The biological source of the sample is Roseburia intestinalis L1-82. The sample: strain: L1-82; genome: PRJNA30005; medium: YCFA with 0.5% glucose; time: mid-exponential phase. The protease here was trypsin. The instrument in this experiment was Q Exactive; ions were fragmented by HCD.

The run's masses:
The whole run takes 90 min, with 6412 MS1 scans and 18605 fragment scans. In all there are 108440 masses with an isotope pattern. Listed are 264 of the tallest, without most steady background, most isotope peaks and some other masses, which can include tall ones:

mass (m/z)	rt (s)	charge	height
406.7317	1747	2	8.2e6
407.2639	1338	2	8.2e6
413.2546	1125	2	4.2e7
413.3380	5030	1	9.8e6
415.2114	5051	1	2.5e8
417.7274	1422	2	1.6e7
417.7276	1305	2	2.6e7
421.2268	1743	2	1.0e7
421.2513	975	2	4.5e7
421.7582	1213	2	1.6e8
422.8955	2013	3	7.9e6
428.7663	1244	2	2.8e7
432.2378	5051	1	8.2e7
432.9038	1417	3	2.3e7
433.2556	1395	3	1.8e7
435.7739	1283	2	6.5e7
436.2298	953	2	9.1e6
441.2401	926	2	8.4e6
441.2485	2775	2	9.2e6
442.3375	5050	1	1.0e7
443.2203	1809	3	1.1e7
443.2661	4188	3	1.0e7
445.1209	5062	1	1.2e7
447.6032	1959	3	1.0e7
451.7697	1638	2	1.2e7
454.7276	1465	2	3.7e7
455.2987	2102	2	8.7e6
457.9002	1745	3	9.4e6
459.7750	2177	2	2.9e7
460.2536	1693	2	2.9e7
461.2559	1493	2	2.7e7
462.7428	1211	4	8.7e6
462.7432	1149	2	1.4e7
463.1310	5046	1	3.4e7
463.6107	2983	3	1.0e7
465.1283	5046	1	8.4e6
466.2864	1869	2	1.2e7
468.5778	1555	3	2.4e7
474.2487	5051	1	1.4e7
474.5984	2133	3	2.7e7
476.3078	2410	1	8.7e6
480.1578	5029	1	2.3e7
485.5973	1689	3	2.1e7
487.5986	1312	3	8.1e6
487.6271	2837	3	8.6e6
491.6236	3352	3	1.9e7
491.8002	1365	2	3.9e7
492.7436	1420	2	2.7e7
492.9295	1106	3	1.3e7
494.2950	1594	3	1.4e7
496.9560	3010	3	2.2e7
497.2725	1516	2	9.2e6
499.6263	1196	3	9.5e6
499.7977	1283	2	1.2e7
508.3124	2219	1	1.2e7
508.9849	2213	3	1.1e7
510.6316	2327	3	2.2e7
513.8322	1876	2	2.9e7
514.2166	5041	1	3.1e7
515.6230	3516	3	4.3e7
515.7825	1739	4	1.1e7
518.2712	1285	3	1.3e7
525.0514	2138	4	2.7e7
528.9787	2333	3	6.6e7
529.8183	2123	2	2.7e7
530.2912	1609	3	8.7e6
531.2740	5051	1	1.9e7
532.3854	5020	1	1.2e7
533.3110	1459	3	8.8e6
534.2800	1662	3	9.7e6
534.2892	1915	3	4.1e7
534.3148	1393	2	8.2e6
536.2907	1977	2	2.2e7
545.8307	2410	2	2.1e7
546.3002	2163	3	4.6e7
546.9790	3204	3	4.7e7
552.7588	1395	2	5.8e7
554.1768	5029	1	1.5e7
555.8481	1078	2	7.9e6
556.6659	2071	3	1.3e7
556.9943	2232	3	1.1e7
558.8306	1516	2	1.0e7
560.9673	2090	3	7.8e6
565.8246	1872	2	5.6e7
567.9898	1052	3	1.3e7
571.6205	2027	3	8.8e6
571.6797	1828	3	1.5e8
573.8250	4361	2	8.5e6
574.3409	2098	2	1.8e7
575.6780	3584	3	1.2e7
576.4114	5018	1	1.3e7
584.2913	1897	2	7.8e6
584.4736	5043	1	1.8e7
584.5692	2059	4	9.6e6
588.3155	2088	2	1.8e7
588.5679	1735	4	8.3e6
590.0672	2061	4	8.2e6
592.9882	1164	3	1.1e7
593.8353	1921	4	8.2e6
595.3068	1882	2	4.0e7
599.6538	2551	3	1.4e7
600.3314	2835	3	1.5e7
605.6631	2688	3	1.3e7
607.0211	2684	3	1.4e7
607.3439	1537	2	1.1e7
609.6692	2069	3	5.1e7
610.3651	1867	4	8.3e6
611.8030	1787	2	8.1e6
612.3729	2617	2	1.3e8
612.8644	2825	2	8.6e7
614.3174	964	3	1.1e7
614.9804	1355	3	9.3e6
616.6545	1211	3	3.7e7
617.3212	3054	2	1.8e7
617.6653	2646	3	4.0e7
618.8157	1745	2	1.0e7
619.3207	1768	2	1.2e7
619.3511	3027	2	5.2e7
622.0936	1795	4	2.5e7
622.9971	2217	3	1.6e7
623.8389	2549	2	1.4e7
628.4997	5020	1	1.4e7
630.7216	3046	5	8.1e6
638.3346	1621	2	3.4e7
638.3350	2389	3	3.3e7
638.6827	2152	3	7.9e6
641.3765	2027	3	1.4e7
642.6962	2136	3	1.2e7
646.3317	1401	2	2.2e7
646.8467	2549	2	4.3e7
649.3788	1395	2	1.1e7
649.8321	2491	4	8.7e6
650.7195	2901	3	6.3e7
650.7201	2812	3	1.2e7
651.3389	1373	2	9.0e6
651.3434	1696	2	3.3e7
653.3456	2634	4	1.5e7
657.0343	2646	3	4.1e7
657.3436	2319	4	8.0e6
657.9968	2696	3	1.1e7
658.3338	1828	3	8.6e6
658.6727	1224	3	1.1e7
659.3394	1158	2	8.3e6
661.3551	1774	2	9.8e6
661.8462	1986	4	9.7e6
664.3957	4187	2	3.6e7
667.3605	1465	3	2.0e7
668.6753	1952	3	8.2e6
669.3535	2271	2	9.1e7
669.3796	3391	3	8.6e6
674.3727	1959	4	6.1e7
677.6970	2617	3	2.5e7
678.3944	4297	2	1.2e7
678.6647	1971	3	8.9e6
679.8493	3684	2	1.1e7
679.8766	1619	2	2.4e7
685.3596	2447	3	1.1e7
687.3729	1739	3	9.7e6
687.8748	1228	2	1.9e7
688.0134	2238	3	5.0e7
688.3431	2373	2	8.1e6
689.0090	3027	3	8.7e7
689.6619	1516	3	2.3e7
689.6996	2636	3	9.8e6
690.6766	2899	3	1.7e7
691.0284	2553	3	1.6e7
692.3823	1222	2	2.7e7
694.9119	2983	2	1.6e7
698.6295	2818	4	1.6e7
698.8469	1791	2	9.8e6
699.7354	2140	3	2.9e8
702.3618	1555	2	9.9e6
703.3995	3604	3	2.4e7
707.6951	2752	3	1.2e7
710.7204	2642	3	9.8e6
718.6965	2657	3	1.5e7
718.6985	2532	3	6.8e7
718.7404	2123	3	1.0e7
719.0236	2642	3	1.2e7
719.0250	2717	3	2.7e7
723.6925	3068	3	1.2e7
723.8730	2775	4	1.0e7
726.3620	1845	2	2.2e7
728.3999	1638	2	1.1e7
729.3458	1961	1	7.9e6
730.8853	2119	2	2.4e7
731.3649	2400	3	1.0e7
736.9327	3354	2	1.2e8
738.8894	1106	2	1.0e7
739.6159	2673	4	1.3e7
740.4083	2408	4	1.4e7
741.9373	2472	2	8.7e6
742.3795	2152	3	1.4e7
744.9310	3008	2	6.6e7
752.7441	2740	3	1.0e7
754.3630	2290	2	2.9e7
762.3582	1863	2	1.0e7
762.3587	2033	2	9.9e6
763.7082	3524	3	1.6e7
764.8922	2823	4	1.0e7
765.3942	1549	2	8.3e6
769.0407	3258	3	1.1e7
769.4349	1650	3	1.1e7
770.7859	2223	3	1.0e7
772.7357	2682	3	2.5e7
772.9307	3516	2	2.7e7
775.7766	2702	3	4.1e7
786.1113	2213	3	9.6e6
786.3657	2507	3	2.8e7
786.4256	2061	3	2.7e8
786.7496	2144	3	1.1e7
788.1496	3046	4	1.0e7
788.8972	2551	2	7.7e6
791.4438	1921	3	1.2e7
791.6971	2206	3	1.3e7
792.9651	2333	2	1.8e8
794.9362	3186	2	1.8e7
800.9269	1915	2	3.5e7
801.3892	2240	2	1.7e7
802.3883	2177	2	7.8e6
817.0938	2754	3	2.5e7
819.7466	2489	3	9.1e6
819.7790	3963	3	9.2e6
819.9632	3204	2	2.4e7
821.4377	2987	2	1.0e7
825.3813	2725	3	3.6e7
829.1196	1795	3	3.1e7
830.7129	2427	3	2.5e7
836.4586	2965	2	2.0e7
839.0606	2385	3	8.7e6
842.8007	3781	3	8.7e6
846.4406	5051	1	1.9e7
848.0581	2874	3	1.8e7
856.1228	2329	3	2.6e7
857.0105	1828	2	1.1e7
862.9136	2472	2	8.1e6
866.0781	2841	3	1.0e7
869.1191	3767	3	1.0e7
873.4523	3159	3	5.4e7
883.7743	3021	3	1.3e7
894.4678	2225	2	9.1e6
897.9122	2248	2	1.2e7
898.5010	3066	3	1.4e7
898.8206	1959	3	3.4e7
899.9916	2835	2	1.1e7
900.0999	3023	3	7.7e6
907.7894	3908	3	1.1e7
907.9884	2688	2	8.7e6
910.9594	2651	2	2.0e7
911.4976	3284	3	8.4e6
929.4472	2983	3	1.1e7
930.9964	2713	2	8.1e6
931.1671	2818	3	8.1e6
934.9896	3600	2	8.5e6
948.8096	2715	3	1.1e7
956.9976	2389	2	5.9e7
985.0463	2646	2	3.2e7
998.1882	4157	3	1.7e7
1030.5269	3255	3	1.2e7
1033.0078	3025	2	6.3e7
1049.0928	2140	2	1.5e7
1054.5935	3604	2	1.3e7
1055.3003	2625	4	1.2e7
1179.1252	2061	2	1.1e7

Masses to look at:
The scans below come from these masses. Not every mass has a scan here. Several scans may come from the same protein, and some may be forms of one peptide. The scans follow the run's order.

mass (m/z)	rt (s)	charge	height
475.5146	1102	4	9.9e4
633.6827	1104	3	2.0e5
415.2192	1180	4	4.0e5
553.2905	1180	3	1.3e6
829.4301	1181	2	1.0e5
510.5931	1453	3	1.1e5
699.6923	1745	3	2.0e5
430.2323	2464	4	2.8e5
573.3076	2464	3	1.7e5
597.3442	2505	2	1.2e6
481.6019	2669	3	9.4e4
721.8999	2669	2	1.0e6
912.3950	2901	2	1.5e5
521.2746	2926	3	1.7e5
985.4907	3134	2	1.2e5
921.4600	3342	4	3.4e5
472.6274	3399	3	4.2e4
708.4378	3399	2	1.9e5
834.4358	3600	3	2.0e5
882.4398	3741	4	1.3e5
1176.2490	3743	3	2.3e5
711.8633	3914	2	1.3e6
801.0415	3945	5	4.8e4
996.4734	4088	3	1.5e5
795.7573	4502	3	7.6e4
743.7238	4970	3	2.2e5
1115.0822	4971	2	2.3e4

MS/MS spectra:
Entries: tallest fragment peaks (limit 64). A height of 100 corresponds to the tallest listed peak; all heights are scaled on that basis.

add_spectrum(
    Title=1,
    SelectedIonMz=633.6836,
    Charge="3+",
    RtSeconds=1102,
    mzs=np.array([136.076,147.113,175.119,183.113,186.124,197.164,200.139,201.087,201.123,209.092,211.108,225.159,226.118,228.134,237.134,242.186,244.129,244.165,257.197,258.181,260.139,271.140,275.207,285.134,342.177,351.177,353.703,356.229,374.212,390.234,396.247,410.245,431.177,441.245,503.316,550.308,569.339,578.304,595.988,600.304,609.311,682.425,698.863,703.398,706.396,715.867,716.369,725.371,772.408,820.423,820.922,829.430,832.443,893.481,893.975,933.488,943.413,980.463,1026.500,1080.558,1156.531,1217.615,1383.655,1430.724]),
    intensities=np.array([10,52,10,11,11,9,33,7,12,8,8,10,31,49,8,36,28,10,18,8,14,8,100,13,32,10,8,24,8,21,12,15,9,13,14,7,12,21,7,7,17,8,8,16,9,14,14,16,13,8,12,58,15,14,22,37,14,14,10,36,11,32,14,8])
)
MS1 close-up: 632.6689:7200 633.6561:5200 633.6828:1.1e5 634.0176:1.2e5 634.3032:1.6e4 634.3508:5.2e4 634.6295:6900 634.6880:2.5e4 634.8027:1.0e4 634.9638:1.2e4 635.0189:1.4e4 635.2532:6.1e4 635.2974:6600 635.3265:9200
Peaks accounted for: {"y1": 147.113, "y2": 275.207, "y3": 390.234, "y4": 503.316, "y6": 703.398, "y7": 832.443, "y8": 933.488, "y9": 1080.558, "y10": 1217.615, "y10²⁺": 609.311, "y12": 1430.724, "y12²⁺": 715.867, "y13²⁺": 772.408, "y14²⁺": 829.430, "y15²⁺": 893.481, "y15³⁺": 595.988, "b2": 242.186, "b3": 356.229, "b6": 682.425, "b7²⁺": 410.245, "b12²⁺": 698.863, "y2-H2O": 257.197, "y2-NH3": 258.181, "y10-H2O²⁺": 600.304, "y14-H2O²⁺": 820.423, "y14-NH3²⁺": 820.922, "b2-NH3": 225.159, "int NI-CO": 200.139, "int EA": 201.087, "int NI": 228.134, "int VH": 237.134, "int DK": 244.129, "int HF": 285.134, "int NIN": 342.177, "int NVH": 351.177, "int TEAE": 431.177, "int NINV": 441.245, "y12²⁺ 13C": 716.369, "y15²⁺ 13C": 893.975}
Proposed peptide: IKNINVHFTEAEIDKK [99%]

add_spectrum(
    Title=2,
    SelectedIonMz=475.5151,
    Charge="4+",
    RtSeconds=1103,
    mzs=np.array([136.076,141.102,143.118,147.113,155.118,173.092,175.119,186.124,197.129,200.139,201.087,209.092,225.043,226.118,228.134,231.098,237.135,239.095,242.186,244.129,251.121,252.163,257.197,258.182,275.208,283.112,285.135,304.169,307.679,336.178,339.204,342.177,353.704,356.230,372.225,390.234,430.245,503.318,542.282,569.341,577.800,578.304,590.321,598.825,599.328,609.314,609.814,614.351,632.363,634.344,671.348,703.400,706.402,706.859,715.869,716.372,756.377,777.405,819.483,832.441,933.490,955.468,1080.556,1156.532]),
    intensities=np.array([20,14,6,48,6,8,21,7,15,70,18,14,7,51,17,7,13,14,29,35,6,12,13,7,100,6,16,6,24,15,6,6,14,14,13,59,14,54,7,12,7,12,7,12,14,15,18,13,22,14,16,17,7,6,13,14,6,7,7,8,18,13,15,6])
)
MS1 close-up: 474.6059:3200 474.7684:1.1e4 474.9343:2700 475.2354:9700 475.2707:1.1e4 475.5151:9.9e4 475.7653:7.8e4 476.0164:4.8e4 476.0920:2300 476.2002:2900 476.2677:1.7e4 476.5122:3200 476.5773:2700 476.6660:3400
Same neutral mass as scan 1, in a different charge state and at about the same time. Recurring here: scan 1's y3, y4, y6, y7, y8, y9, y10²⁺ and y12²⁺.
Peaks accounted for: {"y1": 147.113, "y2": 275.208, "y3": 390.234, "y4": 503.318, "y4²⁺": 252.163, "y5": 632.363, "y6": 703.400, "y7": 832.441, "y8": 933.490, "y9": 1080.556, "y10²⁺": 609.314, "y12²⁺": 715.869, "b2": 242.186, "b3": 356.230, "b7": 819.483, "b10²⁺": 598.825, "b11²⁺": 634.344, "b14³⁺": 542.282, "y2-H2O": 257.197, "y2-NH3": 258.182, "y3-H2O": 372.225, "y5-H2O": 614.351, "y5-H2O²⁺": 307.679, "y12-H2O²⁺": 706.859, "b3-NH3": 339.204, "int EA-CO": 173.092, "int NI-CO": 200.139, "int EA": 201.087, "int NI": 228.134, "int TE": 231.098, "int VH": 237.135, "int DK": 244.129, "int HF": 285.135, "int NIN": 342.177, "b10²⁺ 13C": 599.328, "y10²⁺ 13C": 609.814, "y12²⁺ 13C": 716.372}
Proposed peptide: IKNINVHFTEAEIDKK [99%]

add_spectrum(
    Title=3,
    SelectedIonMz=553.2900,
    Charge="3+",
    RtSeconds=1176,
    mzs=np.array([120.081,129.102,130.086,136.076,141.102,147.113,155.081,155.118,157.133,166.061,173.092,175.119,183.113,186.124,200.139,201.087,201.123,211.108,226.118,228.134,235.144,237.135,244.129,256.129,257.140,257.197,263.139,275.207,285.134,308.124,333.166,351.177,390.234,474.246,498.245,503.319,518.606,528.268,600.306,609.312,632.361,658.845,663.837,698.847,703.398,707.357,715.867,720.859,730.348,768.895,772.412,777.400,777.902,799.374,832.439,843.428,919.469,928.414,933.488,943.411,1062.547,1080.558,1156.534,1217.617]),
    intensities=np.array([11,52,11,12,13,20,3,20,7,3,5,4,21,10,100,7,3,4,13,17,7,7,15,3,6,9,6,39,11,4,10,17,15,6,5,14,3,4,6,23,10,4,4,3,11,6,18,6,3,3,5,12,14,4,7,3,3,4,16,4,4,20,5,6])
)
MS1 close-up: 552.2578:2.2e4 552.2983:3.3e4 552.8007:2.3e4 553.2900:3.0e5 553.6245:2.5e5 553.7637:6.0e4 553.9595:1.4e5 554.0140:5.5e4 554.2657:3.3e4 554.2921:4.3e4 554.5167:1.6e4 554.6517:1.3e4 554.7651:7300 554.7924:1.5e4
Compared with scan 1, this peptide measures about 241.18 Da lighter. Shared peaks include that scan's y6, y7, y8, y9, y10, y10²⁺, y12²⁺ and y13²⁺.
Peaks accounted for: {"y1": 147.113, "y2": 275.207, "y3": 390.234, "y4": 503.319, "y5": 632.361, "y6": 703.398, "y7": 832.439, "y8": 933.488, "y9": 1080.558, "y10": 1217.617, "y10²⁺": 609.312, "y11²⁺": 658.845, "y12²⁺": 715.867, "y13²⁺": 772.412, "b2": 228.134, "y1-H2O": 129.102, "y1-NH3": 130.086, "y2-H2O": 257.197, "y9-H2O": 1062.547, "y10-H2O²⁺": 600.306, "b2-NH3": 211.108, "b6-H2O": 707.357, "a2": 200.139, "int EA-CO": 173.092, "int EA": 201.087, "int VH": 237.135, "int DK": 244.129, "int HF-CO": 257.140, "int HF": 285.134, "int NVH": 351.177, "int NVHF": 498.245, "Imm-F": 120.081}
Proposed peptide: NINVHFTEAEIDKK [99%]

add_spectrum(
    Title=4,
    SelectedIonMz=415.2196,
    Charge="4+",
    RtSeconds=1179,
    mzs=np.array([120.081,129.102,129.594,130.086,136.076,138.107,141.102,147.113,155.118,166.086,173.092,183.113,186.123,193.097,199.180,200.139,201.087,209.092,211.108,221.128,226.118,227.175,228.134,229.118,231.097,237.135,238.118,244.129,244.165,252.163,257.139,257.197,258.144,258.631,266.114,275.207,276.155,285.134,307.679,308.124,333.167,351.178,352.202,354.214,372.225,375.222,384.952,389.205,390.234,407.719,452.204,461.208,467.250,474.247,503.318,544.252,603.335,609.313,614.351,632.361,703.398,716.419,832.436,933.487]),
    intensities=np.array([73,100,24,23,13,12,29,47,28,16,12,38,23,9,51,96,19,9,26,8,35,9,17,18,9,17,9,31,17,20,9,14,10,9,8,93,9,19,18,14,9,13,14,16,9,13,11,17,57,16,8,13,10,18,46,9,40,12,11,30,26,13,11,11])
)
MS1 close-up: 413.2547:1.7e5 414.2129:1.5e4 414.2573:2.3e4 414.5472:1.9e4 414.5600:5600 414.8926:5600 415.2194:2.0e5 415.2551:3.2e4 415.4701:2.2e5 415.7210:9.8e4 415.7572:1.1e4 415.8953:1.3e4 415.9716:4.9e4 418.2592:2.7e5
The same neutral mass as scan 3, in a different charge state and at about the same time. The peaks in common include that scan's y2, y3, y4, y5, y6, y7, y8 and y10²⁺.
Peaks accounted for: {"y1": 147.113, "y2": 275.207, "y2²⁺": 138.107, "y3": 390.234, "y4": 503.318, "y4²⁺": 252.163, "y5": 632.361, "y6": 703.398, "y6²⁺": 352.202, "y7": 832.436, "y8": 933.487, "y8²⁺": 467.250, "y10²⁺": 609.313, "b2": 228.134, "y1-H2O": 129.102, "y1-NH3": 130.086, "y2-H2O": 257.197, "y2-NH3²⁺": 129.594, "y3-H2O": 372.225, "y5-H2O": 614.351, "y5-H2O²⁺": 307.679, "y7-H2O²⁺": 407.719, "b2-NH3": 211.108, "a2": 200.139, "int EA-CO": 173.092, "int EA": 201.087, "int ID": 229.118, "int TE": 231.097, "int VH": 237.135, "int DK": 244.129, "int HF-CO": 257.139, "int HF": 285.134, "int NVH": 351.178, "Imm-F": 120.081}
Proposed peptide: NINVHFTEAEIDKK [99%]

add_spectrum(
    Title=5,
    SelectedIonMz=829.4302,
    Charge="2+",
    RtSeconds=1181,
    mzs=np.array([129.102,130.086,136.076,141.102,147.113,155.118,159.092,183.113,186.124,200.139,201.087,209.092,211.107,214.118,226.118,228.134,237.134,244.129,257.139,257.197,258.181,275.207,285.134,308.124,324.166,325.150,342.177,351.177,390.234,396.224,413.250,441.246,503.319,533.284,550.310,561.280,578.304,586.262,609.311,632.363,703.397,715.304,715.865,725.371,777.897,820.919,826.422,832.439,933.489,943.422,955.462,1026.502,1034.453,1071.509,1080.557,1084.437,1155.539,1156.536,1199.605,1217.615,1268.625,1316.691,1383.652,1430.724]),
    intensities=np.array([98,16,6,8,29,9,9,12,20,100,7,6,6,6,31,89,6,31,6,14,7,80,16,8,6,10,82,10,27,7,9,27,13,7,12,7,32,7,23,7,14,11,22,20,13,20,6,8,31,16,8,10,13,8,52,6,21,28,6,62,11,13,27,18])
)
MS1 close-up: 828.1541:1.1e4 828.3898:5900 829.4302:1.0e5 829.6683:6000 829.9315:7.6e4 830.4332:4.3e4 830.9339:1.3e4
The same neutral mass as scan 3, at another charge and at about the same time. Shared peaks include that scan's y5, y6, y7, y8, y9, y10, y10²⁺ and y12²⁺.
Peaks accounted for: {"y1": 147.113, "y2": 275.207, "y3": 390.234, "y4": 503.319, "y5": 632.363, "y6": 703.397, "y7": 832.439, "y8": 933.489, "y9": 1080.557, "y10": 1217.615, "y10²⁺": 609.311, "y11": 1316.691, "y12": 1430.724, "y12²⁺": 715.865, "b2": 228.134, "b3": 342.177, "b4": 441.246, "b5": 578.304, "b6": 725.371, "b7": 826.422, "b8": 955.462, "b9": 1026.502, "b10": 1155.539, "b11": 1268.625, "b12": 1383.652, "y1-H2O": 129.102, "y1-NH3": 130.086, "y2-H2O": 257.197, "y2-NH3": 258.181, "y10-H2O": 1199.605, "b2-NH3": 211.107, "b3-H2O": 324.166, "b3-NH3": 325.150, "b5-NH3": 561.280, "a2": 200.139, "a4": 413.250, "a5": 550.310, "prec-NH3²⁺": 820.919, "int NV-CO": 186.124, "int EA": 201.087, "int NV": 214.118, "int VH": 237.134, "int DK": 244.129, "int HF-CO": 257.139, "int HF": 285.134, "int NVH": 351.177, "b10 13C": 1156.536}
Proposed peptide: NINVHFTEAEIDKK [99%]

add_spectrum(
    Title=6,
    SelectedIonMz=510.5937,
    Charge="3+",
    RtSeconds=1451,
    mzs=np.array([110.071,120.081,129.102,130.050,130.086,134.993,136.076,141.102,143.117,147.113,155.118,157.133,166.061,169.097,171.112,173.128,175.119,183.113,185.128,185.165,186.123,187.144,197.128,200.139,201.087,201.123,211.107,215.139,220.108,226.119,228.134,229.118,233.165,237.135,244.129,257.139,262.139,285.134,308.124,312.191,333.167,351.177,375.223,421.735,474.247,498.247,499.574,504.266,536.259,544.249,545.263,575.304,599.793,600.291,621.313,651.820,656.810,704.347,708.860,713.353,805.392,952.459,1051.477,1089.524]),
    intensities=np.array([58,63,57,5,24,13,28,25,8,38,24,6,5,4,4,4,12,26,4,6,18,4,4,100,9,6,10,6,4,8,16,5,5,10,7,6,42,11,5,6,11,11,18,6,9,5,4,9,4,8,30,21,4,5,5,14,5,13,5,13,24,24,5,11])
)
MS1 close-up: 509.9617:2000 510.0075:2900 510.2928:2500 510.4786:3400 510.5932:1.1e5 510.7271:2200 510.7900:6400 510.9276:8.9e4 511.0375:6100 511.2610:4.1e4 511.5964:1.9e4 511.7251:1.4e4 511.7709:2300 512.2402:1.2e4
Relative to scan 5, this peptide measures about 128.09 Da lighter. Recurring here: that scan's b2 and y1. Moved by the same mass: scan 5's y3 to 262.139 (y2 here), y4 to 375.223 (y3 here), y5 to 504.266 (y4 here), y6 to 575.304 (y5 here), y7 to 704.347 (y6 here).
Peaks accounted for: {"y1": 147.113, "y2": 262.139, "y3": 375.223, "y4": 504.266, "y5": 575.304, "y6": 704.347, "y7": 805.392, "y8": 952.459, "y9": 1089.524, "y9²⁺": 545.263, "y11²⁺": 651.820, "b2": 228.134, "y1-H2O": 129.102, "y1-NH3": 130.086, "y2-H2O": 244.129, "y9-H2O²⁺": 536.259, "b2-NH3": 211.107, "a2": 200.139, "int EA": 201.087, "int ID-CO": 201.123, "int ID": 229.118, "int VH": 237.135, "int HF-CO": 257.139, "int HF": 285.134, "int NVH": 351.177, "int NVHF": 498.247, "Imm-H": 110.071, "Imm-F": 120.081}
Proposed peptide: NINVHFTEAEIDK [99%]

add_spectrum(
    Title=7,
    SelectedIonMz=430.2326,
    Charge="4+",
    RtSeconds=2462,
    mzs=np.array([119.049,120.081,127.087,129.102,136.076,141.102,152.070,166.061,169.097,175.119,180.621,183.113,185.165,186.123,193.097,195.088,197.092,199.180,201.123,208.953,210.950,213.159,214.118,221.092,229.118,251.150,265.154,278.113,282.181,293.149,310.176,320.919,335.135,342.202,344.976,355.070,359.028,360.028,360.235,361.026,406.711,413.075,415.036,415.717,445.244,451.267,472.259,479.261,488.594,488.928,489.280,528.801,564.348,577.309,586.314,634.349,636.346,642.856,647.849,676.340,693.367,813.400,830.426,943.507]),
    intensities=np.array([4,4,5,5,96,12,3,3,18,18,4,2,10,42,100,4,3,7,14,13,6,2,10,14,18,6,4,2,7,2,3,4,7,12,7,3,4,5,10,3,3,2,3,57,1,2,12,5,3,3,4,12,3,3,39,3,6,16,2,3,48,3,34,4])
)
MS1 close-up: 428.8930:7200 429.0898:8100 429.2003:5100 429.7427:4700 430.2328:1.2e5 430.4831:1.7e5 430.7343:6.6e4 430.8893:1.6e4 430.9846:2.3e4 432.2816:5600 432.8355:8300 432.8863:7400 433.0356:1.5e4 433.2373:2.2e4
Peaks accounted for: {"y1": 175.119, "y3": 360.235, "y3²⁺": 180.621, "y4": 489.280, "y5": 636.346, "y6": 693.367, "y7": 830.426, "y7²⁺": 415.717, "y8": 943.507, "y8²⁺": 472.259, "y9²⁺": 528.801, "y10²⁺": 586.314, "y11²⁺": 642.856, "b2": 221.092, "b3": 335.135, "y6-NH3": 676.340, "y7-NH3": 813.400, "y7-H2O²⁺": 406.711, "y10-H2O²⁺": 577.309, "y11-NH3²⁺": 634.349, "a2": 193.097, "int VI-CO": 185.165, "int GK": 186.123, "int HG": 195.088, "int ID-CO": 201.123, "int VI": 213.159, "int NV": 214.118, "int ID": 229.118, "int IH": 251.150, "int YN": 278.113, "int IDL": 342.202, "int DLIH": 479.261, "Imm-F": 120.081, "Imm-Y": 136.076}
Proposed peptide: GYNVIDLIHGFEGKR [99%]

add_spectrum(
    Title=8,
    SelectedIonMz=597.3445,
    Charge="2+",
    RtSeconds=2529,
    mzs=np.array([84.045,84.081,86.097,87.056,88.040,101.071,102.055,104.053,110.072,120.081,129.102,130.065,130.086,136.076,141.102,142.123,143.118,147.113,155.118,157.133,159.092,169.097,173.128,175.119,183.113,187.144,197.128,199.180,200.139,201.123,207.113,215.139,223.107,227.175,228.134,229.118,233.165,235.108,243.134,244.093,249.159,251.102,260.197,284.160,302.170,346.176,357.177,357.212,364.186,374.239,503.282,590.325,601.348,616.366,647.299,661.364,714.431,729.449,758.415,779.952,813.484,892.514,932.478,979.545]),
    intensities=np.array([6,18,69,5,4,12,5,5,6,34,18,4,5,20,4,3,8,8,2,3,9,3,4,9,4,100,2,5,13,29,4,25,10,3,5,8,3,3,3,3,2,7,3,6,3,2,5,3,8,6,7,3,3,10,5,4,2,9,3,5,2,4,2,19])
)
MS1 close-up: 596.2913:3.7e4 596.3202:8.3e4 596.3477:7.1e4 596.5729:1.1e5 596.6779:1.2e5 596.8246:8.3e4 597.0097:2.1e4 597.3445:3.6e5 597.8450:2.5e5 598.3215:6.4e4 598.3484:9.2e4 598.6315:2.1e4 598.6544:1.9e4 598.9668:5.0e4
Peaks accounted for: {"y1": 147.113, "y2": 260.197, "y3": 374.239, "y4": 503.282, "y5": 616.366, "y6": 729.449, "y7": 892.514, "y8": 979.545, "b2": 215.139, "b3": 302.170, "y1-H2O": 129.102, "y1-NH3": 130.086, "y3-NH3": 357.212, "b2-H2O": 197.128, "b3-H2O": 284.160, "a2": 187.144, "int LS-CO": 173.128, "int LS-H2O": 183.113, "int LL-CO": 199.180, "int NL-CO": 200.139, "int LS": 201.123, "int SY-CO": 223.107, "int LL": 227.175, "int NL": 228.134, "int LE": 243.134, "int EN": 244.093, "int SY": 251.102, "int LSY-H2O": 346.176, "int LEN": 357.177, "int LSY": 364.186, "Imm-E-H2O": 84.045, "Imm-K-NH3": 84.081, "Imm-L/I": 86.097, "Imm-N": 87.056, "Imm-E": 102.055, "Imm-Y": 136.076}
Proposed peptide: TLSYLLENLK [99%]

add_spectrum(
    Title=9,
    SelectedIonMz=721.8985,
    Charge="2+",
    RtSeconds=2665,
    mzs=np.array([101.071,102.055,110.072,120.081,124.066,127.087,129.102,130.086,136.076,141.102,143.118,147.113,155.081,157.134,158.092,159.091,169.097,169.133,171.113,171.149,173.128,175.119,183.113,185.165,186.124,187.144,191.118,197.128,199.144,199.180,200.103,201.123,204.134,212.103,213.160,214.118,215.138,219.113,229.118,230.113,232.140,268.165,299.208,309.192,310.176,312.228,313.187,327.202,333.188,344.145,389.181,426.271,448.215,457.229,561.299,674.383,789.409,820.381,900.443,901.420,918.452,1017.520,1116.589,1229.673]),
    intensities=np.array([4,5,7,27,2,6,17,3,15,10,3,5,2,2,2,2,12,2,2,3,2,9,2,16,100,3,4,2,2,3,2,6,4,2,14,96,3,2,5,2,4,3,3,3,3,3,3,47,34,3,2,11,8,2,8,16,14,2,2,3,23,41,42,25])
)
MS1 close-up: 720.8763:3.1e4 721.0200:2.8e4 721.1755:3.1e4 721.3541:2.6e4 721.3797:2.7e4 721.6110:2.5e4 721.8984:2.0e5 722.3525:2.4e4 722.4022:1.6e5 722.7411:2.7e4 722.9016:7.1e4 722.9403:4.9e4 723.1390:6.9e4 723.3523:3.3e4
Peaks accounted for: {"y1": 175.119, "y2": 232.140, "y3": 333.188, "y4": 448.215, "y5": 561.299, "y6": 674.383, "y7": 789.409, "y8": 918.452, "y9": 1017.520, "y10": 1116.589, "y11": 1229.673, "b2": 214.118, "b3": 327.202, "b4": 426.271, "y1-NH3": 158.092, "y8-H2O": 900.443, "y8-NH3": 901.420, "b3-H2O": 309.192, "b3-NH3": 310.176, "a2": 186.124, "a3": 299.208, "int VV-CO": 171.149, "int VI-CO": 185.165, "int VV": 199.144, "int VE-CO": 201.123, "int VI": 213.160, "int VE": 229.118, "int VIV": 312.228, "int VED": 344.145, "int VEDI": 457.229, "Imm-E": 102.055}
Proposed peptide: NVIVVEDIIDTGR [99%]

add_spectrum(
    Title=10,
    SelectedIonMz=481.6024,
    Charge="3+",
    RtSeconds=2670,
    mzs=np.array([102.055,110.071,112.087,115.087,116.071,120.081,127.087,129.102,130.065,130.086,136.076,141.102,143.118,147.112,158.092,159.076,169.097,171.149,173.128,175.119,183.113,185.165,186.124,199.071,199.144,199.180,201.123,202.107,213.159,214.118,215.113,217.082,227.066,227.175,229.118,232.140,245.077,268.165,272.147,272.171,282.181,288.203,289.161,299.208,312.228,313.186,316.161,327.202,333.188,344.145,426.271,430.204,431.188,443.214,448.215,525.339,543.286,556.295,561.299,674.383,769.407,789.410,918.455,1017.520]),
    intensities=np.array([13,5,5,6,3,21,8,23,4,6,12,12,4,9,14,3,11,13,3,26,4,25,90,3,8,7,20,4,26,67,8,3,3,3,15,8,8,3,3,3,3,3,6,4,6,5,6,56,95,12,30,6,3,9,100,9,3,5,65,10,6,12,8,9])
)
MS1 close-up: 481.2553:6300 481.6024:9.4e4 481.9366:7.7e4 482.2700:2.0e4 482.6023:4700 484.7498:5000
Same neutral mass as scan 9, in a different charge state and at about the same time. Shared peaks include scan 9's y2, y3, y4, y5, y6, y7, y8 and y9.
Peaks accounted for: {"y1": 175.119, "y2": 232.140, "y3": 333.188, "y4": 448.215, "y5": 561.299, "y6": 674.383, "y7": 789.410, "y8": 918.455, "y9": 1017.520, "b2": 214.118, "b3": 327.202, "b4": 426.271, "b5": 525.339, "b7": 769.407, "y1-NH3": 158.092, "y2-NH3": 215.113, "y3-NH3": 316.161, "y4-H2O": 430.204, "y4-NH3": 431.188, "y5-H2O": 543.286, "y5-H2O²⁺": 272.147, "a2": 186.124, "a3": 299.208, "int TG": 159.076, "int VV-CO": 171.149, "int VI-CO": 185.165, "int DT-H2O": 199.071, "int VV": 199.144, "int II-CO": 199.180, "int VE-CO": 201.123, "int VI": 213.159, "int DT": 217.082, "int ED-H2O": 227.066, "int II": 227.175, "int VE": 229.118, "int ED": 245.077, "int VIV": 312.228, "int VED": 344.145, "int VVED": 443.214, "Imm-E": 102.055, "Imm-R-NH3": 112.087}
Proposed peptide: NVIVVEDIIDTGR [99%]

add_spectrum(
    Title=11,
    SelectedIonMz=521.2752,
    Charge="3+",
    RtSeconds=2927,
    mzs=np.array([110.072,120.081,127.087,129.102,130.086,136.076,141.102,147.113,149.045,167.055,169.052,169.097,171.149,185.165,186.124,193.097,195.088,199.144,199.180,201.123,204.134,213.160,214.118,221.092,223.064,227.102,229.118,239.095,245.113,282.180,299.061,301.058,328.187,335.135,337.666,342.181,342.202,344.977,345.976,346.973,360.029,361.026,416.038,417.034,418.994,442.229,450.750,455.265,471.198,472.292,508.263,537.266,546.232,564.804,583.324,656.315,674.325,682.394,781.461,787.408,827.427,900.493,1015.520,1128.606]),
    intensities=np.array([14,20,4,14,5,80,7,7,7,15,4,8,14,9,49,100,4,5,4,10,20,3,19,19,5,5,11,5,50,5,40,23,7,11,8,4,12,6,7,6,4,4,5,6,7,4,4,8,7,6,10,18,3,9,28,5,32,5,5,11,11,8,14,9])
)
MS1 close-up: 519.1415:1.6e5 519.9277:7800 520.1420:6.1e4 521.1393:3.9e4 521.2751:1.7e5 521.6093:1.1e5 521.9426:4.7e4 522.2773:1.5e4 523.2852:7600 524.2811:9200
Against scan 7, the neutral mass is about 156.10 Da lighter. Shared peaks include that scan's b2 and b3. Moved by the same mass, divided by the ion's charge: that scan's y3 to 204.134 (y2 here), y6 to 537.266 (y5 here), y7 to 674.325 (y6 here), y7²⁺ to 337.666 (y6²⁺ here), y8 to 787.408 (y7 here).
Peaks accounted for: {"y1": 147.113, "y2": 204.134, "y5": 537.266, "y6": 674.325, "y6²⁺": 337.666, "y7": 787.408, "y8": 900.493, "y8²⁺": 450.750, "y9": 1015.520, "y9²⁺": 508.263, "y10": 1128.606, "y10²⁺": 564.804, "b2": 221.092, "b3": 335.135, "y1-H2O": 129.102, "y1-NH3": 130.086, "y2-H2O": 186.124, "y6-H2O": 656.315, "a2": 193.097, "int VI-CO": 185.165, "int HG": 195.088, "int ID-CO": 201.123, "int VI": 213.160, "int NV": 214.118, "int ID": 229.118, "int VID": 328.187, "int IDL": 342.202, "int NVID": 442.229, "int HGFE": 471.198, "Imm-H": 110.072, "Imm-F": 120.081, "Imm-Y": 136.076}
Proposed peptide: GYNVIDLIHGFEGK [99%]

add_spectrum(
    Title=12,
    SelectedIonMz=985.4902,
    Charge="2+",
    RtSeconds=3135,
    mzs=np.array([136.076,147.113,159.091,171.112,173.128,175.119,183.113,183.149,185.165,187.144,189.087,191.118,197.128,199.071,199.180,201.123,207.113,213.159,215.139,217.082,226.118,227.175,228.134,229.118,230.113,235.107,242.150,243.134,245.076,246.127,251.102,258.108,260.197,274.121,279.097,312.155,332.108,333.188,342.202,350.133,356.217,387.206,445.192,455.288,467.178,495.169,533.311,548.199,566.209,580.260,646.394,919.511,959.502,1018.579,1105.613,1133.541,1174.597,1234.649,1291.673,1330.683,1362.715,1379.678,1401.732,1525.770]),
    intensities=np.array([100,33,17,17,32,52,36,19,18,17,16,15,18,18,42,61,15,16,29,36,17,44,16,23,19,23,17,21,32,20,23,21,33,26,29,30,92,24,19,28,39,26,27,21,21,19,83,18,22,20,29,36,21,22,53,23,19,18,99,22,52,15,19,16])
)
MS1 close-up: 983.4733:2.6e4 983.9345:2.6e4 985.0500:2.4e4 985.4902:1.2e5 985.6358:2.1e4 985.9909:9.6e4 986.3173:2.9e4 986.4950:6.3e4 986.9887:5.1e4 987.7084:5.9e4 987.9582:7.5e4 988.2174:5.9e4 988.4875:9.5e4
Peaks accounted for: {"y1": 147.113, "y2": 260.197, "y4": 533.311, "y5": 646.394, "y7": 919.511, "y8": 1018.579, "y9": 1105.613, "y10": 1234.649, "y11": 1291.673, "y12": 1362.715, "y13": 1525.770, "b2": 201.123, "b4": 445.192, "b2-H2O": 183.113, "b3-H2O": 312.155, "a2": 173.128, "int AGE": 258.108, "int SED": 332.108, "int DYA": 350.133, "int C[Carbamidomethyl]LI": 387.206, "int SEDY": 495.169, "Imm-Y": 136.076}
Proposed peptide: ISEDYAGESVC[Carbamidomethyl]LIC[Carbamidomethyl]ILK [99%]

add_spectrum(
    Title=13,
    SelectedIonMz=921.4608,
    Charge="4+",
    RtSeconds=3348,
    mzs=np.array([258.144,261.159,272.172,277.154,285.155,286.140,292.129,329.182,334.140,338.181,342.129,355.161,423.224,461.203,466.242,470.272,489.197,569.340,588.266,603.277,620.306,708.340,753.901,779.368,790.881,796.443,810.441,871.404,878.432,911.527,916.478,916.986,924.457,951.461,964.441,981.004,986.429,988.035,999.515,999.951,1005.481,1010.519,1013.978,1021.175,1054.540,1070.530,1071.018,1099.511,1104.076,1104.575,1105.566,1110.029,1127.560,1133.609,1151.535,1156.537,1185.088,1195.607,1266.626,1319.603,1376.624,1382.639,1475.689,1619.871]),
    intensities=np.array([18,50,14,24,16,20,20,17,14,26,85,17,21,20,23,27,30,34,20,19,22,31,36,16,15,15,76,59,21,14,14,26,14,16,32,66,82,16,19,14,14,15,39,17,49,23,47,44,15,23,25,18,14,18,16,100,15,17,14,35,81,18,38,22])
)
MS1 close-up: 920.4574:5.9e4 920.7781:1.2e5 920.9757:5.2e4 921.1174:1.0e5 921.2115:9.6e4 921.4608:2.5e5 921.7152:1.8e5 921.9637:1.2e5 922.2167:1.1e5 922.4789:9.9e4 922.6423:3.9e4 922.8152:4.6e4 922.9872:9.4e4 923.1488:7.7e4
Peaks accounted for: {"y2": 338.181, "y3": 466.242, "y5": 708.340, "y6": 871.404, "y7": 986.429, "y8": 1099.511, "y9": 1156.537, "y10": 1319.603, "y11": 1376.624, "y12": 1475.689, "b4": 470.272, "b5": 569.340, "b8": 911.527, "b13²⁺": 753.901, "b14": 1619.871, "b14²⁺": 810.441, "b16²⁺": 916.478, "b17²⁺": 981.004, "b18²⁺": 1054.540, "b19²⁺": 1104.076, "y13-NH3²⁺": 779.368, "int GLD": 286.140, "int QY": 292.129, "int GFE": 334.140, "int PDE": 342.129, "int PDEF": 489.197, "int PDEFV": 588.266, "b16²⁺ 13C": 916.986, "b19²⁺ 13C": 1104.575}
Proposed peptide: RVVDVKVDYVGFEIPDEFVVGYGLDYNQQYR with an M+1 precursor [90%]

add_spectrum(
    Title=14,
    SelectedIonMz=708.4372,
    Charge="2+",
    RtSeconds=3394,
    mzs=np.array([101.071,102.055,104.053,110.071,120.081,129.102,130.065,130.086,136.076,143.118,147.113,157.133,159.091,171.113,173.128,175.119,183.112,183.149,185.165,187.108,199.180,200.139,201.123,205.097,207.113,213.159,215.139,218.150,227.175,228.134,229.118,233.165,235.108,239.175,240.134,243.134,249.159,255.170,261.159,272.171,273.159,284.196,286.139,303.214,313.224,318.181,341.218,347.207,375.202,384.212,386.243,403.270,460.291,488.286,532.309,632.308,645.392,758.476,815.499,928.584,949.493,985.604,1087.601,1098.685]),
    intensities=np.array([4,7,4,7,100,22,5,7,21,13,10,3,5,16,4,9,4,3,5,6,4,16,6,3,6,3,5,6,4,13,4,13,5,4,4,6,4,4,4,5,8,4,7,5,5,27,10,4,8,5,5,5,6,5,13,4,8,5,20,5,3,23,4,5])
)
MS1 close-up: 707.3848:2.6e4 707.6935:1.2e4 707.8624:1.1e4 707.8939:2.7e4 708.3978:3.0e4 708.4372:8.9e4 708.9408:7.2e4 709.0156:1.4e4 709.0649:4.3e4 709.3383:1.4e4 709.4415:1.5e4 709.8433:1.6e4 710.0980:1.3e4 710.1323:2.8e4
Peaks accounted for: {"y1": 147.113, "y2": 218.150, "y6": 532.309, "y7": 645.392, "y8": 758.476, "y9": 815.499, "y10": 928.584, "y11": 985.604, "y12": 1098.685, "b2": 171.113, "b3": 318.181, "b5": 488.286, "y1-H2O": 129.102, "y1-NH3": 130.086, "y2-H2O": 200.139, "y2-NH3": 201.123, "y3-H2O": 313.224, "a2": 143.118, "a5": 460.291, "int LI-CO": 199.180, "int GF": 205.097, "int LI": 227.175, "int GLG": 228.134, "int FI-CO": 233.165, "int FI": 261.159, "int IGL": 284.196, "int IGLG": 341.218, "int GFIG": 375.202, "Imm-F": 120.081}
Proposed peptide: IGFIGLGLIGGSIAK [99%]

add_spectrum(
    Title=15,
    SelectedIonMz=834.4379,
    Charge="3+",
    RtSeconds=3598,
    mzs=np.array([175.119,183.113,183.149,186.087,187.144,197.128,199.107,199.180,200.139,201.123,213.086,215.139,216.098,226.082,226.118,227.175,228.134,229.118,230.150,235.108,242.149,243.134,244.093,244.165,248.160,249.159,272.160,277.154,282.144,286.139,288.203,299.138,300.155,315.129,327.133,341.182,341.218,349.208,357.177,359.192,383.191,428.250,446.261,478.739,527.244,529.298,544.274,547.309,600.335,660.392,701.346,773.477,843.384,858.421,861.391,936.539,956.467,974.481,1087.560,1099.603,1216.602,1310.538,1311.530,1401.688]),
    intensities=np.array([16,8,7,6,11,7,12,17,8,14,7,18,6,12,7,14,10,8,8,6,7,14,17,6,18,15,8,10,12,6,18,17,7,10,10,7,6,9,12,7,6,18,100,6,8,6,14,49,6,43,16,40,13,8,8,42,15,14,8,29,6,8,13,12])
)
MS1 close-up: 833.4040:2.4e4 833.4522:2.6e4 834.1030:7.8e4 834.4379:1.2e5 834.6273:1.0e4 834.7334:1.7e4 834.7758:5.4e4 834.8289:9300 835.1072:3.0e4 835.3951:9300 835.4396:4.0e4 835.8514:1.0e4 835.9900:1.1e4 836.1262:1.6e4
Peaks accounted for: {"y2": 248.160, "y3": 349.208, "y4": 446.261, "y5": 547.309, "y6": 660.392, "y7": 773.477, "y8": 936.539, "y9": 1099.603, "b3": 272.160, "b4": 359.192, "b6": 544.274, "b9": 861.391, "b10": 974.481, "b11": 1087.560, "b12": 1216.602, "b14": 1401.688, "y2-H2O": 230.150, "y4-H2O": 428.250, "y5-H2O": 529.298, "b4-H2O": 341.182, "b6-NH3": 527.244, "b9-H2O": 843.384, "b10-H2O": 956.467, "a3": 244.165, "int LS-H2O": 183.113, "int NA": 186.087, "int TL-CO": 187.144, "int TL-H2O": 197.128, "int TP": 199.107, "int LL-CO": 199.180, "int LS": 201.123, "int TL": 215.139, "int EN-CO": 216.098, "int EN-H2O": 226.082, "int LL": 227.175, "int AY": 235.108, "int LE": 243.134, "int EN": 244.093, "int YI-CO": 249.159, "int YI": 277.154, "int TPT-H2O": 282.144, "int YY-CO": 299.138, "int TPT": 300.155, "int ENA": 315.129, "int YY": 327.133, "int LEN": 357.177}
Proposed peptide: TGLSNASETLLENAYYIITPTTK with an M+1 precursor [98%]

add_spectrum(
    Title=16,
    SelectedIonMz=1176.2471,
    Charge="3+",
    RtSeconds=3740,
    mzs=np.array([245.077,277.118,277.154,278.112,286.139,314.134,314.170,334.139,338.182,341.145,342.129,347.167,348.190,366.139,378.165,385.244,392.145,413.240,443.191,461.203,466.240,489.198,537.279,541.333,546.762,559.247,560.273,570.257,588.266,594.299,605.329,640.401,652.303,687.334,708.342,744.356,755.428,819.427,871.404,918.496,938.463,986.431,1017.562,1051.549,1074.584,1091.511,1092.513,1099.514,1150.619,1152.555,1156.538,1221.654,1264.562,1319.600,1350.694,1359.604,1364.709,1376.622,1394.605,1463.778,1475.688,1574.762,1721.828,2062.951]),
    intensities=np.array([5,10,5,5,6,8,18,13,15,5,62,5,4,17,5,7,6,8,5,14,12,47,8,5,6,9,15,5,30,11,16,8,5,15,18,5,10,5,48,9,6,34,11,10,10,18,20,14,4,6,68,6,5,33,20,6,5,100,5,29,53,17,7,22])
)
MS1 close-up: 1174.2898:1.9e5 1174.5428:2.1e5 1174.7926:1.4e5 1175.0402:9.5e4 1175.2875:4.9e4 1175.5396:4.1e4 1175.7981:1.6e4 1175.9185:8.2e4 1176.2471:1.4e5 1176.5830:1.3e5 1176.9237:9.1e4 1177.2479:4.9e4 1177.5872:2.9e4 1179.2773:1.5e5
Peaks accounted for: {"y2": 338.182, "y3": 466.240, "y4": 594.299, "y5": 708.342, "y6": 871.404, "y7": 986.431, "y8": 1099.514, "y9": 1156.538, "y10": 1319.600, "y11": 1376.622, "y12": 1475.688, "y13": 1574.762, "y14": 1721.828, "y17": 2062.951, "b3": 314.170, "b4": 413.240, "b5": 541.333, "b6": 640.401, "b7": 755.428, "b8": 918.496, "b9": 1017.562, "b10": 1074.584, "b11": 1221.654, "b12": 1350.694, "b13": 1463.778, "y9-NH3²⁺": 570.257, "y11-NH3": 1359.604, "a4": 385.244, "int DE": 245.077, "int FE": 277.118, "int YN": 278.112, "int GLD": 286.139, "int GFE": 334.139, "int PDE": 342.129, "int VDY": 378.165, "int DEF": 392.145, "int PDEF": 489.198, "int PDEFV": 588.266, "int PDEFVV": 687.334}
Proposed peptide: VVDVKVDYVGFEIPDEFVVGYGLDYNQQYR with an M+1 precursor [90%]

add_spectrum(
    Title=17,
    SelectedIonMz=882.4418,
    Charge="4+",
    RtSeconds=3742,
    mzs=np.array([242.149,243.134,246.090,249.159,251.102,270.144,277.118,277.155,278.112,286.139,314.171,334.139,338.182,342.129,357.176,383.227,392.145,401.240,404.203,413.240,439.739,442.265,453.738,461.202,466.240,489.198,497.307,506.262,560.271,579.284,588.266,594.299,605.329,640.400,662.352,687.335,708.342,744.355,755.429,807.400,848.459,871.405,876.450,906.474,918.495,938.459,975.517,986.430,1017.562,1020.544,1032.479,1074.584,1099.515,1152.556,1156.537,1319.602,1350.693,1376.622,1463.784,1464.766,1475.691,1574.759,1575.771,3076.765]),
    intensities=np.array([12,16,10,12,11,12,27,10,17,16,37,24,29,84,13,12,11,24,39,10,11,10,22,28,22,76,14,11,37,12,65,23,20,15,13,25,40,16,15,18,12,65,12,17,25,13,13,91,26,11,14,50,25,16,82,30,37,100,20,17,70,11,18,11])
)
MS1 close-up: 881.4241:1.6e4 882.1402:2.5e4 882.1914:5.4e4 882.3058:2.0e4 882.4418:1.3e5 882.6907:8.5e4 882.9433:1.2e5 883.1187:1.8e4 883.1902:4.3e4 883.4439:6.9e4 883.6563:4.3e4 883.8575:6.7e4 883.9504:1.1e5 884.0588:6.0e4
Peaks accounted for: {"y2": 338.182, "y3": 466.240, "y4": 594.299, "y5": 708.342, "y6": 871.405, "y7": 986.430, "y8": 1099.515, "y9": 1156.537, "y10": 1319.602, "y11": 1376.622, "y12": 1475.691, "y13": 1574.759, "b3": 314.171, "b4": 413.240, "b6": 640.400, "b7": 755.429, "b8": 918.495, "b9": 1017.562, "b10": 1074.584, "b12": 1350.693, "b13": 1463.784, "int EI": 243.134, "int FE": 277.118, "int YN": 278.112, "int GLD": 286.139, "int GFE": 334.139, "int PDE": 342.129, "int DEF": 392.145, "int VDVK": 442.265, "int PDEF": 489.198, "int KVDY": 506.262, "int PDEFV": 588.266, "int PDEFVV": 687.335, "y13 13C": 1575.771}
Proposed peptide: VVDVKVDYVGFEIPDEFVVGYGLDYNQQYR with an M+1 precursor [90%]

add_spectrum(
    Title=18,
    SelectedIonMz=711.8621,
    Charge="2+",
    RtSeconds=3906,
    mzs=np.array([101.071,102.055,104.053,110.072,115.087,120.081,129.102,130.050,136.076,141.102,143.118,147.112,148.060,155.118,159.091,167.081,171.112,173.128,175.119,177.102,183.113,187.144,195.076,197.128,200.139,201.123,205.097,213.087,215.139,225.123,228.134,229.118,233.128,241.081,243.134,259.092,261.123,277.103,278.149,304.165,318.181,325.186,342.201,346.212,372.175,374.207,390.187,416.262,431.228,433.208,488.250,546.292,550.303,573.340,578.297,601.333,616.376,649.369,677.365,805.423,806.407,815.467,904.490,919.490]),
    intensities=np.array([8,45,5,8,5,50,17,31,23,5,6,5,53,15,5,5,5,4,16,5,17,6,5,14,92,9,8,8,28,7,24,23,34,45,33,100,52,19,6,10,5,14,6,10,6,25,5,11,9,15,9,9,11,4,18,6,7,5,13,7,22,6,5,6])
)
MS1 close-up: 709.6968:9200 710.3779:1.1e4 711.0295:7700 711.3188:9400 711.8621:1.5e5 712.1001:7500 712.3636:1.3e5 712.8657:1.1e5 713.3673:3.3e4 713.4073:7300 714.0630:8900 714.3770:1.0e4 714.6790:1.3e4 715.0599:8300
Peaks accounted for: {"y1": 148.060, "y2": 277.103, "y3": 390.187, "b2": 228.134, "b3": 325.186, "b4": 488.250, "b5": 601.333, "b7": 805.423, "b8": 904.490, "y1-H2O": 130.050, "y2-H2O": 259.092, "y3-H2O": 372.175, "a2": 200.139, "a5": 573.340, "int IG-CO": 143.118, "int IG": 171.112, "int GF-CO": 177.102, "int VE-CO": 201.123, "int GF": 205.097, "int EI-CO": 215.139, "int EI-H2O": 225.123, "int VE": 229.118, "int PY-CO": 233.128, "int EI": 243.134, "int PY": 261.123, "int GFV": 304.165, "int IGF": 318.181, "int VEI": 342.201, "int LPY": 374.207, "int PYIG": 431.228, "int GFVE": 433.208, "int PYIGF": 578.297, "int PYIGFV": 677.365, "Imm-E": 102.055, "Imm-F": 120.081, "Imm-Y": 136.076}
Proposed peptide: NLPYIGFVEIEE [99%]

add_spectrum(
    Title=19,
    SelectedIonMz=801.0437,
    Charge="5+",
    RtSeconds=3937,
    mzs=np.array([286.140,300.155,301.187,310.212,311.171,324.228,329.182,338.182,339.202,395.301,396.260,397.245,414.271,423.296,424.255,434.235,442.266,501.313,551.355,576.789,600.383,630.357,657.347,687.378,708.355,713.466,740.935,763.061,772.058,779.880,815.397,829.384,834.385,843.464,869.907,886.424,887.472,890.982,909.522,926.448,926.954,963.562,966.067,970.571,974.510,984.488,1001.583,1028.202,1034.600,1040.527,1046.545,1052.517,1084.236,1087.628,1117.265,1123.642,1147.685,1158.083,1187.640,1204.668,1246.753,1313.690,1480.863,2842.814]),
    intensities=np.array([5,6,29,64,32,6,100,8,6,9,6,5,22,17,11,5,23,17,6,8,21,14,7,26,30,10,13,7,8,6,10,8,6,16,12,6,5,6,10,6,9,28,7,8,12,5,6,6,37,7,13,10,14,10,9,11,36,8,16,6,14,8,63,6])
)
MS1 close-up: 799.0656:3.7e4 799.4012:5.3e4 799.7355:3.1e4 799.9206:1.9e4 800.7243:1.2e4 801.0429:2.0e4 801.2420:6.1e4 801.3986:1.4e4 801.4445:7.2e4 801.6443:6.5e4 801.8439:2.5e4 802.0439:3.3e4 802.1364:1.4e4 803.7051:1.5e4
Peaks accounted for: {"y4": 501.313, "y5": 600.383, "y6": 713.466, "y8": 963.562, "y9": 1034.600, "y10": 1147.685, "y11": 1246.753, "y13": 1480.863, "y13²⁺": 740.935, "y16²⁺": 909.522, "y17²⁺": 966.067, "y18²⁺": 1001.583, "y20²⁺": 1087.628, "y22²⁺": 1204.668, "y28³⁺": 1046.545, "y29³⁺": 1084.236, "y30³⁺": 1117.265, "b4": 329.182, "b5": 442.266, "b4-H2O": 311.171, "b5-H2O": 424.255, "a4": 301.187, "a5": 414.271, "int PLV": 310.212, "int IPL": 324.228, "int ISH": 338.182, "int GAIP": 339.202, "int IPLV": 423.296}
Proposed peptide: SLGAIPLVLGYEQHDYATAAISHLPHVIAYSLVNLVR [99%]

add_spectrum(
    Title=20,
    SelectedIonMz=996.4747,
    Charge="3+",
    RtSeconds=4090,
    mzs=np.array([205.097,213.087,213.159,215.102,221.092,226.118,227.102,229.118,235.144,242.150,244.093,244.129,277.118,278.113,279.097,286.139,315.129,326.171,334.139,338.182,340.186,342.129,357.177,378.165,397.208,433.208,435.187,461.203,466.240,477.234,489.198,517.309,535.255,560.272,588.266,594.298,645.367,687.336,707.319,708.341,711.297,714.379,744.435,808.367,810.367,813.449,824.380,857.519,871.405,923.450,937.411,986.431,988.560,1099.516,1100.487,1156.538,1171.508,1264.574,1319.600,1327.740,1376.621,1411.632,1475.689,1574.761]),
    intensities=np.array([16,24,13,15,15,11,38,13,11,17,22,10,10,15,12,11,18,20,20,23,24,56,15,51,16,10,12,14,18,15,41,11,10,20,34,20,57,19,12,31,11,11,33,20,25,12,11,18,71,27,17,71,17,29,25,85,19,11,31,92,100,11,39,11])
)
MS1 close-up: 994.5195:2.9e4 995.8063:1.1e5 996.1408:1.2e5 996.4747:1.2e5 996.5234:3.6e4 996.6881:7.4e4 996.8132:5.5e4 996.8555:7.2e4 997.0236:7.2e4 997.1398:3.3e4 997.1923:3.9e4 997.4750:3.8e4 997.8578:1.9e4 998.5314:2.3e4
Peaks accounted for: {"y2": 338.182, "y3": 466.240, "y4": 594.298, "y5": 708.341, "y6": 871.405, "y7": 986.431, "y8": 1099.516, "y9": 1156.538, "y10": 1319.600, "y11": 1376.621, "y12": 1475.689, "y13": 1574.761, "b2": 215.102, "b3": 378.165, "b4": 477.234, "b7": 810.367, "b8": 923.450, "b11": 1264.574, "b12": 1411.632, "int GF": 205.097, "int PD": 213.087, "int GY": 221.092, "int LD": 229.118, "int FE": 277.118, "int YN": 278.113, "int DY": 279.097, "int GLD": 286.139, "int IPD": 326.171, "int GFE": 334.139, "int EIP": 340.186, "int PDE": 342.129, "int VGFE": 433.208, "int DYVG": 435.187, "int PDEF": 489.198, "int PDEFV": 588.266, "int PDEFVV": 687.336}
Proposed peptide: VDYVGFEIPDEFVVGYGLDYNQQYR with an M+2 precursor [99%]

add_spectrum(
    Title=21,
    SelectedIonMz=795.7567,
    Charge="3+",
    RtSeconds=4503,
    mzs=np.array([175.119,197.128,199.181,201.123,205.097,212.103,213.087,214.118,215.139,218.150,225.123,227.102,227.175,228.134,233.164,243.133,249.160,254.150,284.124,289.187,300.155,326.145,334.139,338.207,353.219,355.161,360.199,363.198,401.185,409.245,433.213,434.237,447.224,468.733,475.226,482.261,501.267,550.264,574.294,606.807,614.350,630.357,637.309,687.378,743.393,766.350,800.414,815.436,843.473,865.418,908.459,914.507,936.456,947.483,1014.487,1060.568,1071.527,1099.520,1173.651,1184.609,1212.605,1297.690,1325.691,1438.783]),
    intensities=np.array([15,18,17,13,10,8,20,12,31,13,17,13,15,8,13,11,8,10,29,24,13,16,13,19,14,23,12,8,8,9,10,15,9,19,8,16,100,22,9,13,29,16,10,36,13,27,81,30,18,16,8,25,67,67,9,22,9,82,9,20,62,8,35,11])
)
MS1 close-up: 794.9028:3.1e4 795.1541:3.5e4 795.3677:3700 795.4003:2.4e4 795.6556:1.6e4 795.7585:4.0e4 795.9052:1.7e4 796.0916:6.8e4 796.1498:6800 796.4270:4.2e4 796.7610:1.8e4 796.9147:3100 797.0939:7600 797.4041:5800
Peaks accounted for: {"y2": 218.150, "y3": 289.187, "y5": 501.267, "y6": 614.350, "y7": 743.393, "y8": 800.414, "y9": 947.483, "y10": 1060.568, "y11": 1173.651, "b5": 637.309, "b6": 766.350, "b7": 865.418, "b7²⁺": 433.213, "b8": 936.456, "b8²⁺": 468.733, "b9": 1099.520, "b9²⁺": 550.264, "b10": 1212.605, "b10²⁺": 606.807, "b11": 1325.691, "b12": 1438.783, "y2-NH3": 201.123, "y7-H2O²⁺": 363.198, "a8": 908.459, "a9": 1071.527, "a10": 1184.609, "a11": 1297.690, "int LL-CO": 199.181, "int FG": 205.097, "int PD": 213.087, "int EL-CO": 215.139, "int EL-H2O": 225.123, "int LL": 227.175, "int EL": 243.133, "int PDA": 284.124, "int EVA": 300.155, "int GFE": 334.139, "int PDAA": 355.161, "int LFGE": 447.224}
Proposed peptide: RFGFEEVAYLLLFGELPDAAK [99%]

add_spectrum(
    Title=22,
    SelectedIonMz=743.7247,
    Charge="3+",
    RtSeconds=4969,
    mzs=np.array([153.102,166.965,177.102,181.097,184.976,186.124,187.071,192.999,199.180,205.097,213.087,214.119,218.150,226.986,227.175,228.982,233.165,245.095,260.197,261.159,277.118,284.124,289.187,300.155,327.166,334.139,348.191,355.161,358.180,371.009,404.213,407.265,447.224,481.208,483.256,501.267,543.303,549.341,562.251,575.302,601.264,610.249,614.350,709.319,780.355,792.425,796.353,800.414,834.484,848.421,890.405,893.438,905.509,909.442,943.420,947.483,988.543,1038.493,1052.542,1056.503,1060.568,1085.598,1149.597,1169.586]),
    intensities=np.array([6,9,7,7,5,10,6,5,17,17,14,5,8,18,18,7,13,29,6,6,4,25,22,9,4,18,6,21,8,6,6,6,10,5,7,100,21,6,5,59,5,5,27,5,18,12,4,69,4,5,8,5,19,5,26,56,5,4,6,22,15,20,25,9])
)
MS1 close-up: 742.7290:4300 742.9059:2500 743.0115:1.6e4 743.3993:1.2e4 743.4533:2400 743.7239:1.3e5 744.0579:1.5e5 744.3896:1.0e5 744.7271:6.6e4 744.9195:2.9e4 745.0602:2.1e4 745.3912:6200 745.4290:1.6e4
Compared with scan 21, this peptide measures about 156.10 Da lighter. Shared peaks include that scan's y2, y3, y5, y6, y8, y9 and y10. Shifted by that mass: that scan's b5 to 481.208 (b4 here), b6 to 610.249 (b5 here), b7 to 709.319 (b6 here), b8 to 780.355 (b7 here), b9 to 943.420 (b8 here).
Peaks accounted for: {"y2": 218.150, "y3": 289.187, "y4": 404.213, "y5": 501.267, "y6": 614.350, "y8": 800.414, "y9": 947.483, "y10": 1060.568, "b2": 205.097, "b4": 481.208, "b5": 610.249, "b6": 709.319, "b7": 780.355, "b8": 943.420, "b9": 1056.503, "b10": 1169.586, "y5-H2O": 483.256, "b9-H2O": 1038.493, "a2": 177.102, "int GE": 187.071, "int LL-CO": 199.180, "int PD": 213.087, "int LL": 227.175, "int LF-CO": 233.165, "int LF": 261.159, "int FE": 277.118, "int PDA": 284.124, "int EVA": 300.155, "int GFE": 334.139, "int AYL": 348.191, "int PDAA": 355.161, "int LFGE": 447.224}
Proposed peptide: FGFEEVAYLLLFGELPDAAK [99%]

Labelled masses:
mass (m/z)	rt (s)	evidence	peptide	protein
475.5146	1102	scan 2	IKNINVHFTEAEIDKK	hpt
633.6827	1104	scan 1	IKNINVHFTEAEIDKK	hpt
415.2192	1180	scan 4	NINVHFTEAEIDKK	hpt
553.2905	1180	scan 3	NINVHFTEAEIDKK	hpt
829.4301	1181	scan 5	NINVHFTEAEIDKK	hpt
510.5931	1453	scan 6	NINVHFTEAEIDK	hpt
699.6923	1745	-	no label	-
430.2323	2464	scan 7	GYNVIDLIHGFEGKR	Citrate synthase (C7G7Y8)
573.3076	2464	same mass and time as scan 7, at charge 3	GYNVIDLIHGFEGKR	Citrate synthase (C7G7Y8)
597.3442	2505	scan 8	TLSYLLENLK	hpt
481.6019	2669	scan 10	NVIVVEDIIDTGR	hpt
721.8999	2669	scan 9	NVIVVEDIIDTGR	hpt
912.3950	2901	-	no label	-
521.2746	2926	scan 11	GYNVIDLIHGFEGK	Citrate synthase (C7G7Y8)
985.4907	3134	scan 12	ISEDYAGESVC[Carbamidomethyl]LIC[Carbamidomethyl]ILK	hpt
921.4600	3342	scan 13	RVVDVKVDYVGFEIPDEFVVGYGLDYNQQYR with an M+1 precursor	-
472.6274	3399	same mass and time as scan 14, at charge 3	IGFIGLGLIGGSIAK	tyrA
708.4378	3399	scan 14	IGFIGLGLIGGSIAK	tyrA
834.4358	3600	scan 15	TGLSNASETLLENAYYIITPTTK with an M+1 precursor	tyrA
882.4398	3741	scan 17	VVDVKVDYVGFEIPDEFVVGYGLDYNQQYR with an M+1 precursor	-
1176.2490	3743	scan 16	VVDVKVDYVGFEIPDEFVVGYGLDYNQQYR with an M+1 precursor	-
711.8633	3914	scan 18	NLPYIGFVEIEE	hpt
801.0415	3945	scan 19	SLGAIPLVLGYEQHDYATAAISHLPHVIAYSLVNLVR	tyrA
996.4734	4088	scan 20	VDYVGFEIPDEFVVGYGLDYNQQYR with an M+2 precursor	hpt
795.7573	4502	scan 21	RFGFEEVAYLLLFGELPDAAK	Citrate synthase (C7G7Y8)
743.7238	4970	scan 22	FGFEEVAYLLLFGELPDAAK	Citrate synthase (C7G7Y8)
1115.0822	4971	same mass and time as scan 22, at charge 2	FGFEEVAYLLLFGELPDAAK	Citrate synthase (C7G7Y8)

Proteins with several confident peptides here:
- Scans 1, 2, 3, 4, 5, 6, 8, 9, 10, 12, 18 and 20: 8 peptides of Hypoxanthine phosphoribosyltransferase (hpt, C7G8G3). These scans cover residues 3-18, 26-42, 93-115 and 140-176 of its 176 residues.
- Scans 7, 11, 21 and 22: 4 peptides of Citrate synthase (prpC_1, C7G7Y8). These scans cover residues 77-111 of its 451 residues.
- Scans 14, 15 and 19: 3 peptides of Prephenate dehydrogenase (tyrA, C7GH92). These scans cover residues 6-20, 128-150 and 165-201 of its 365 residues.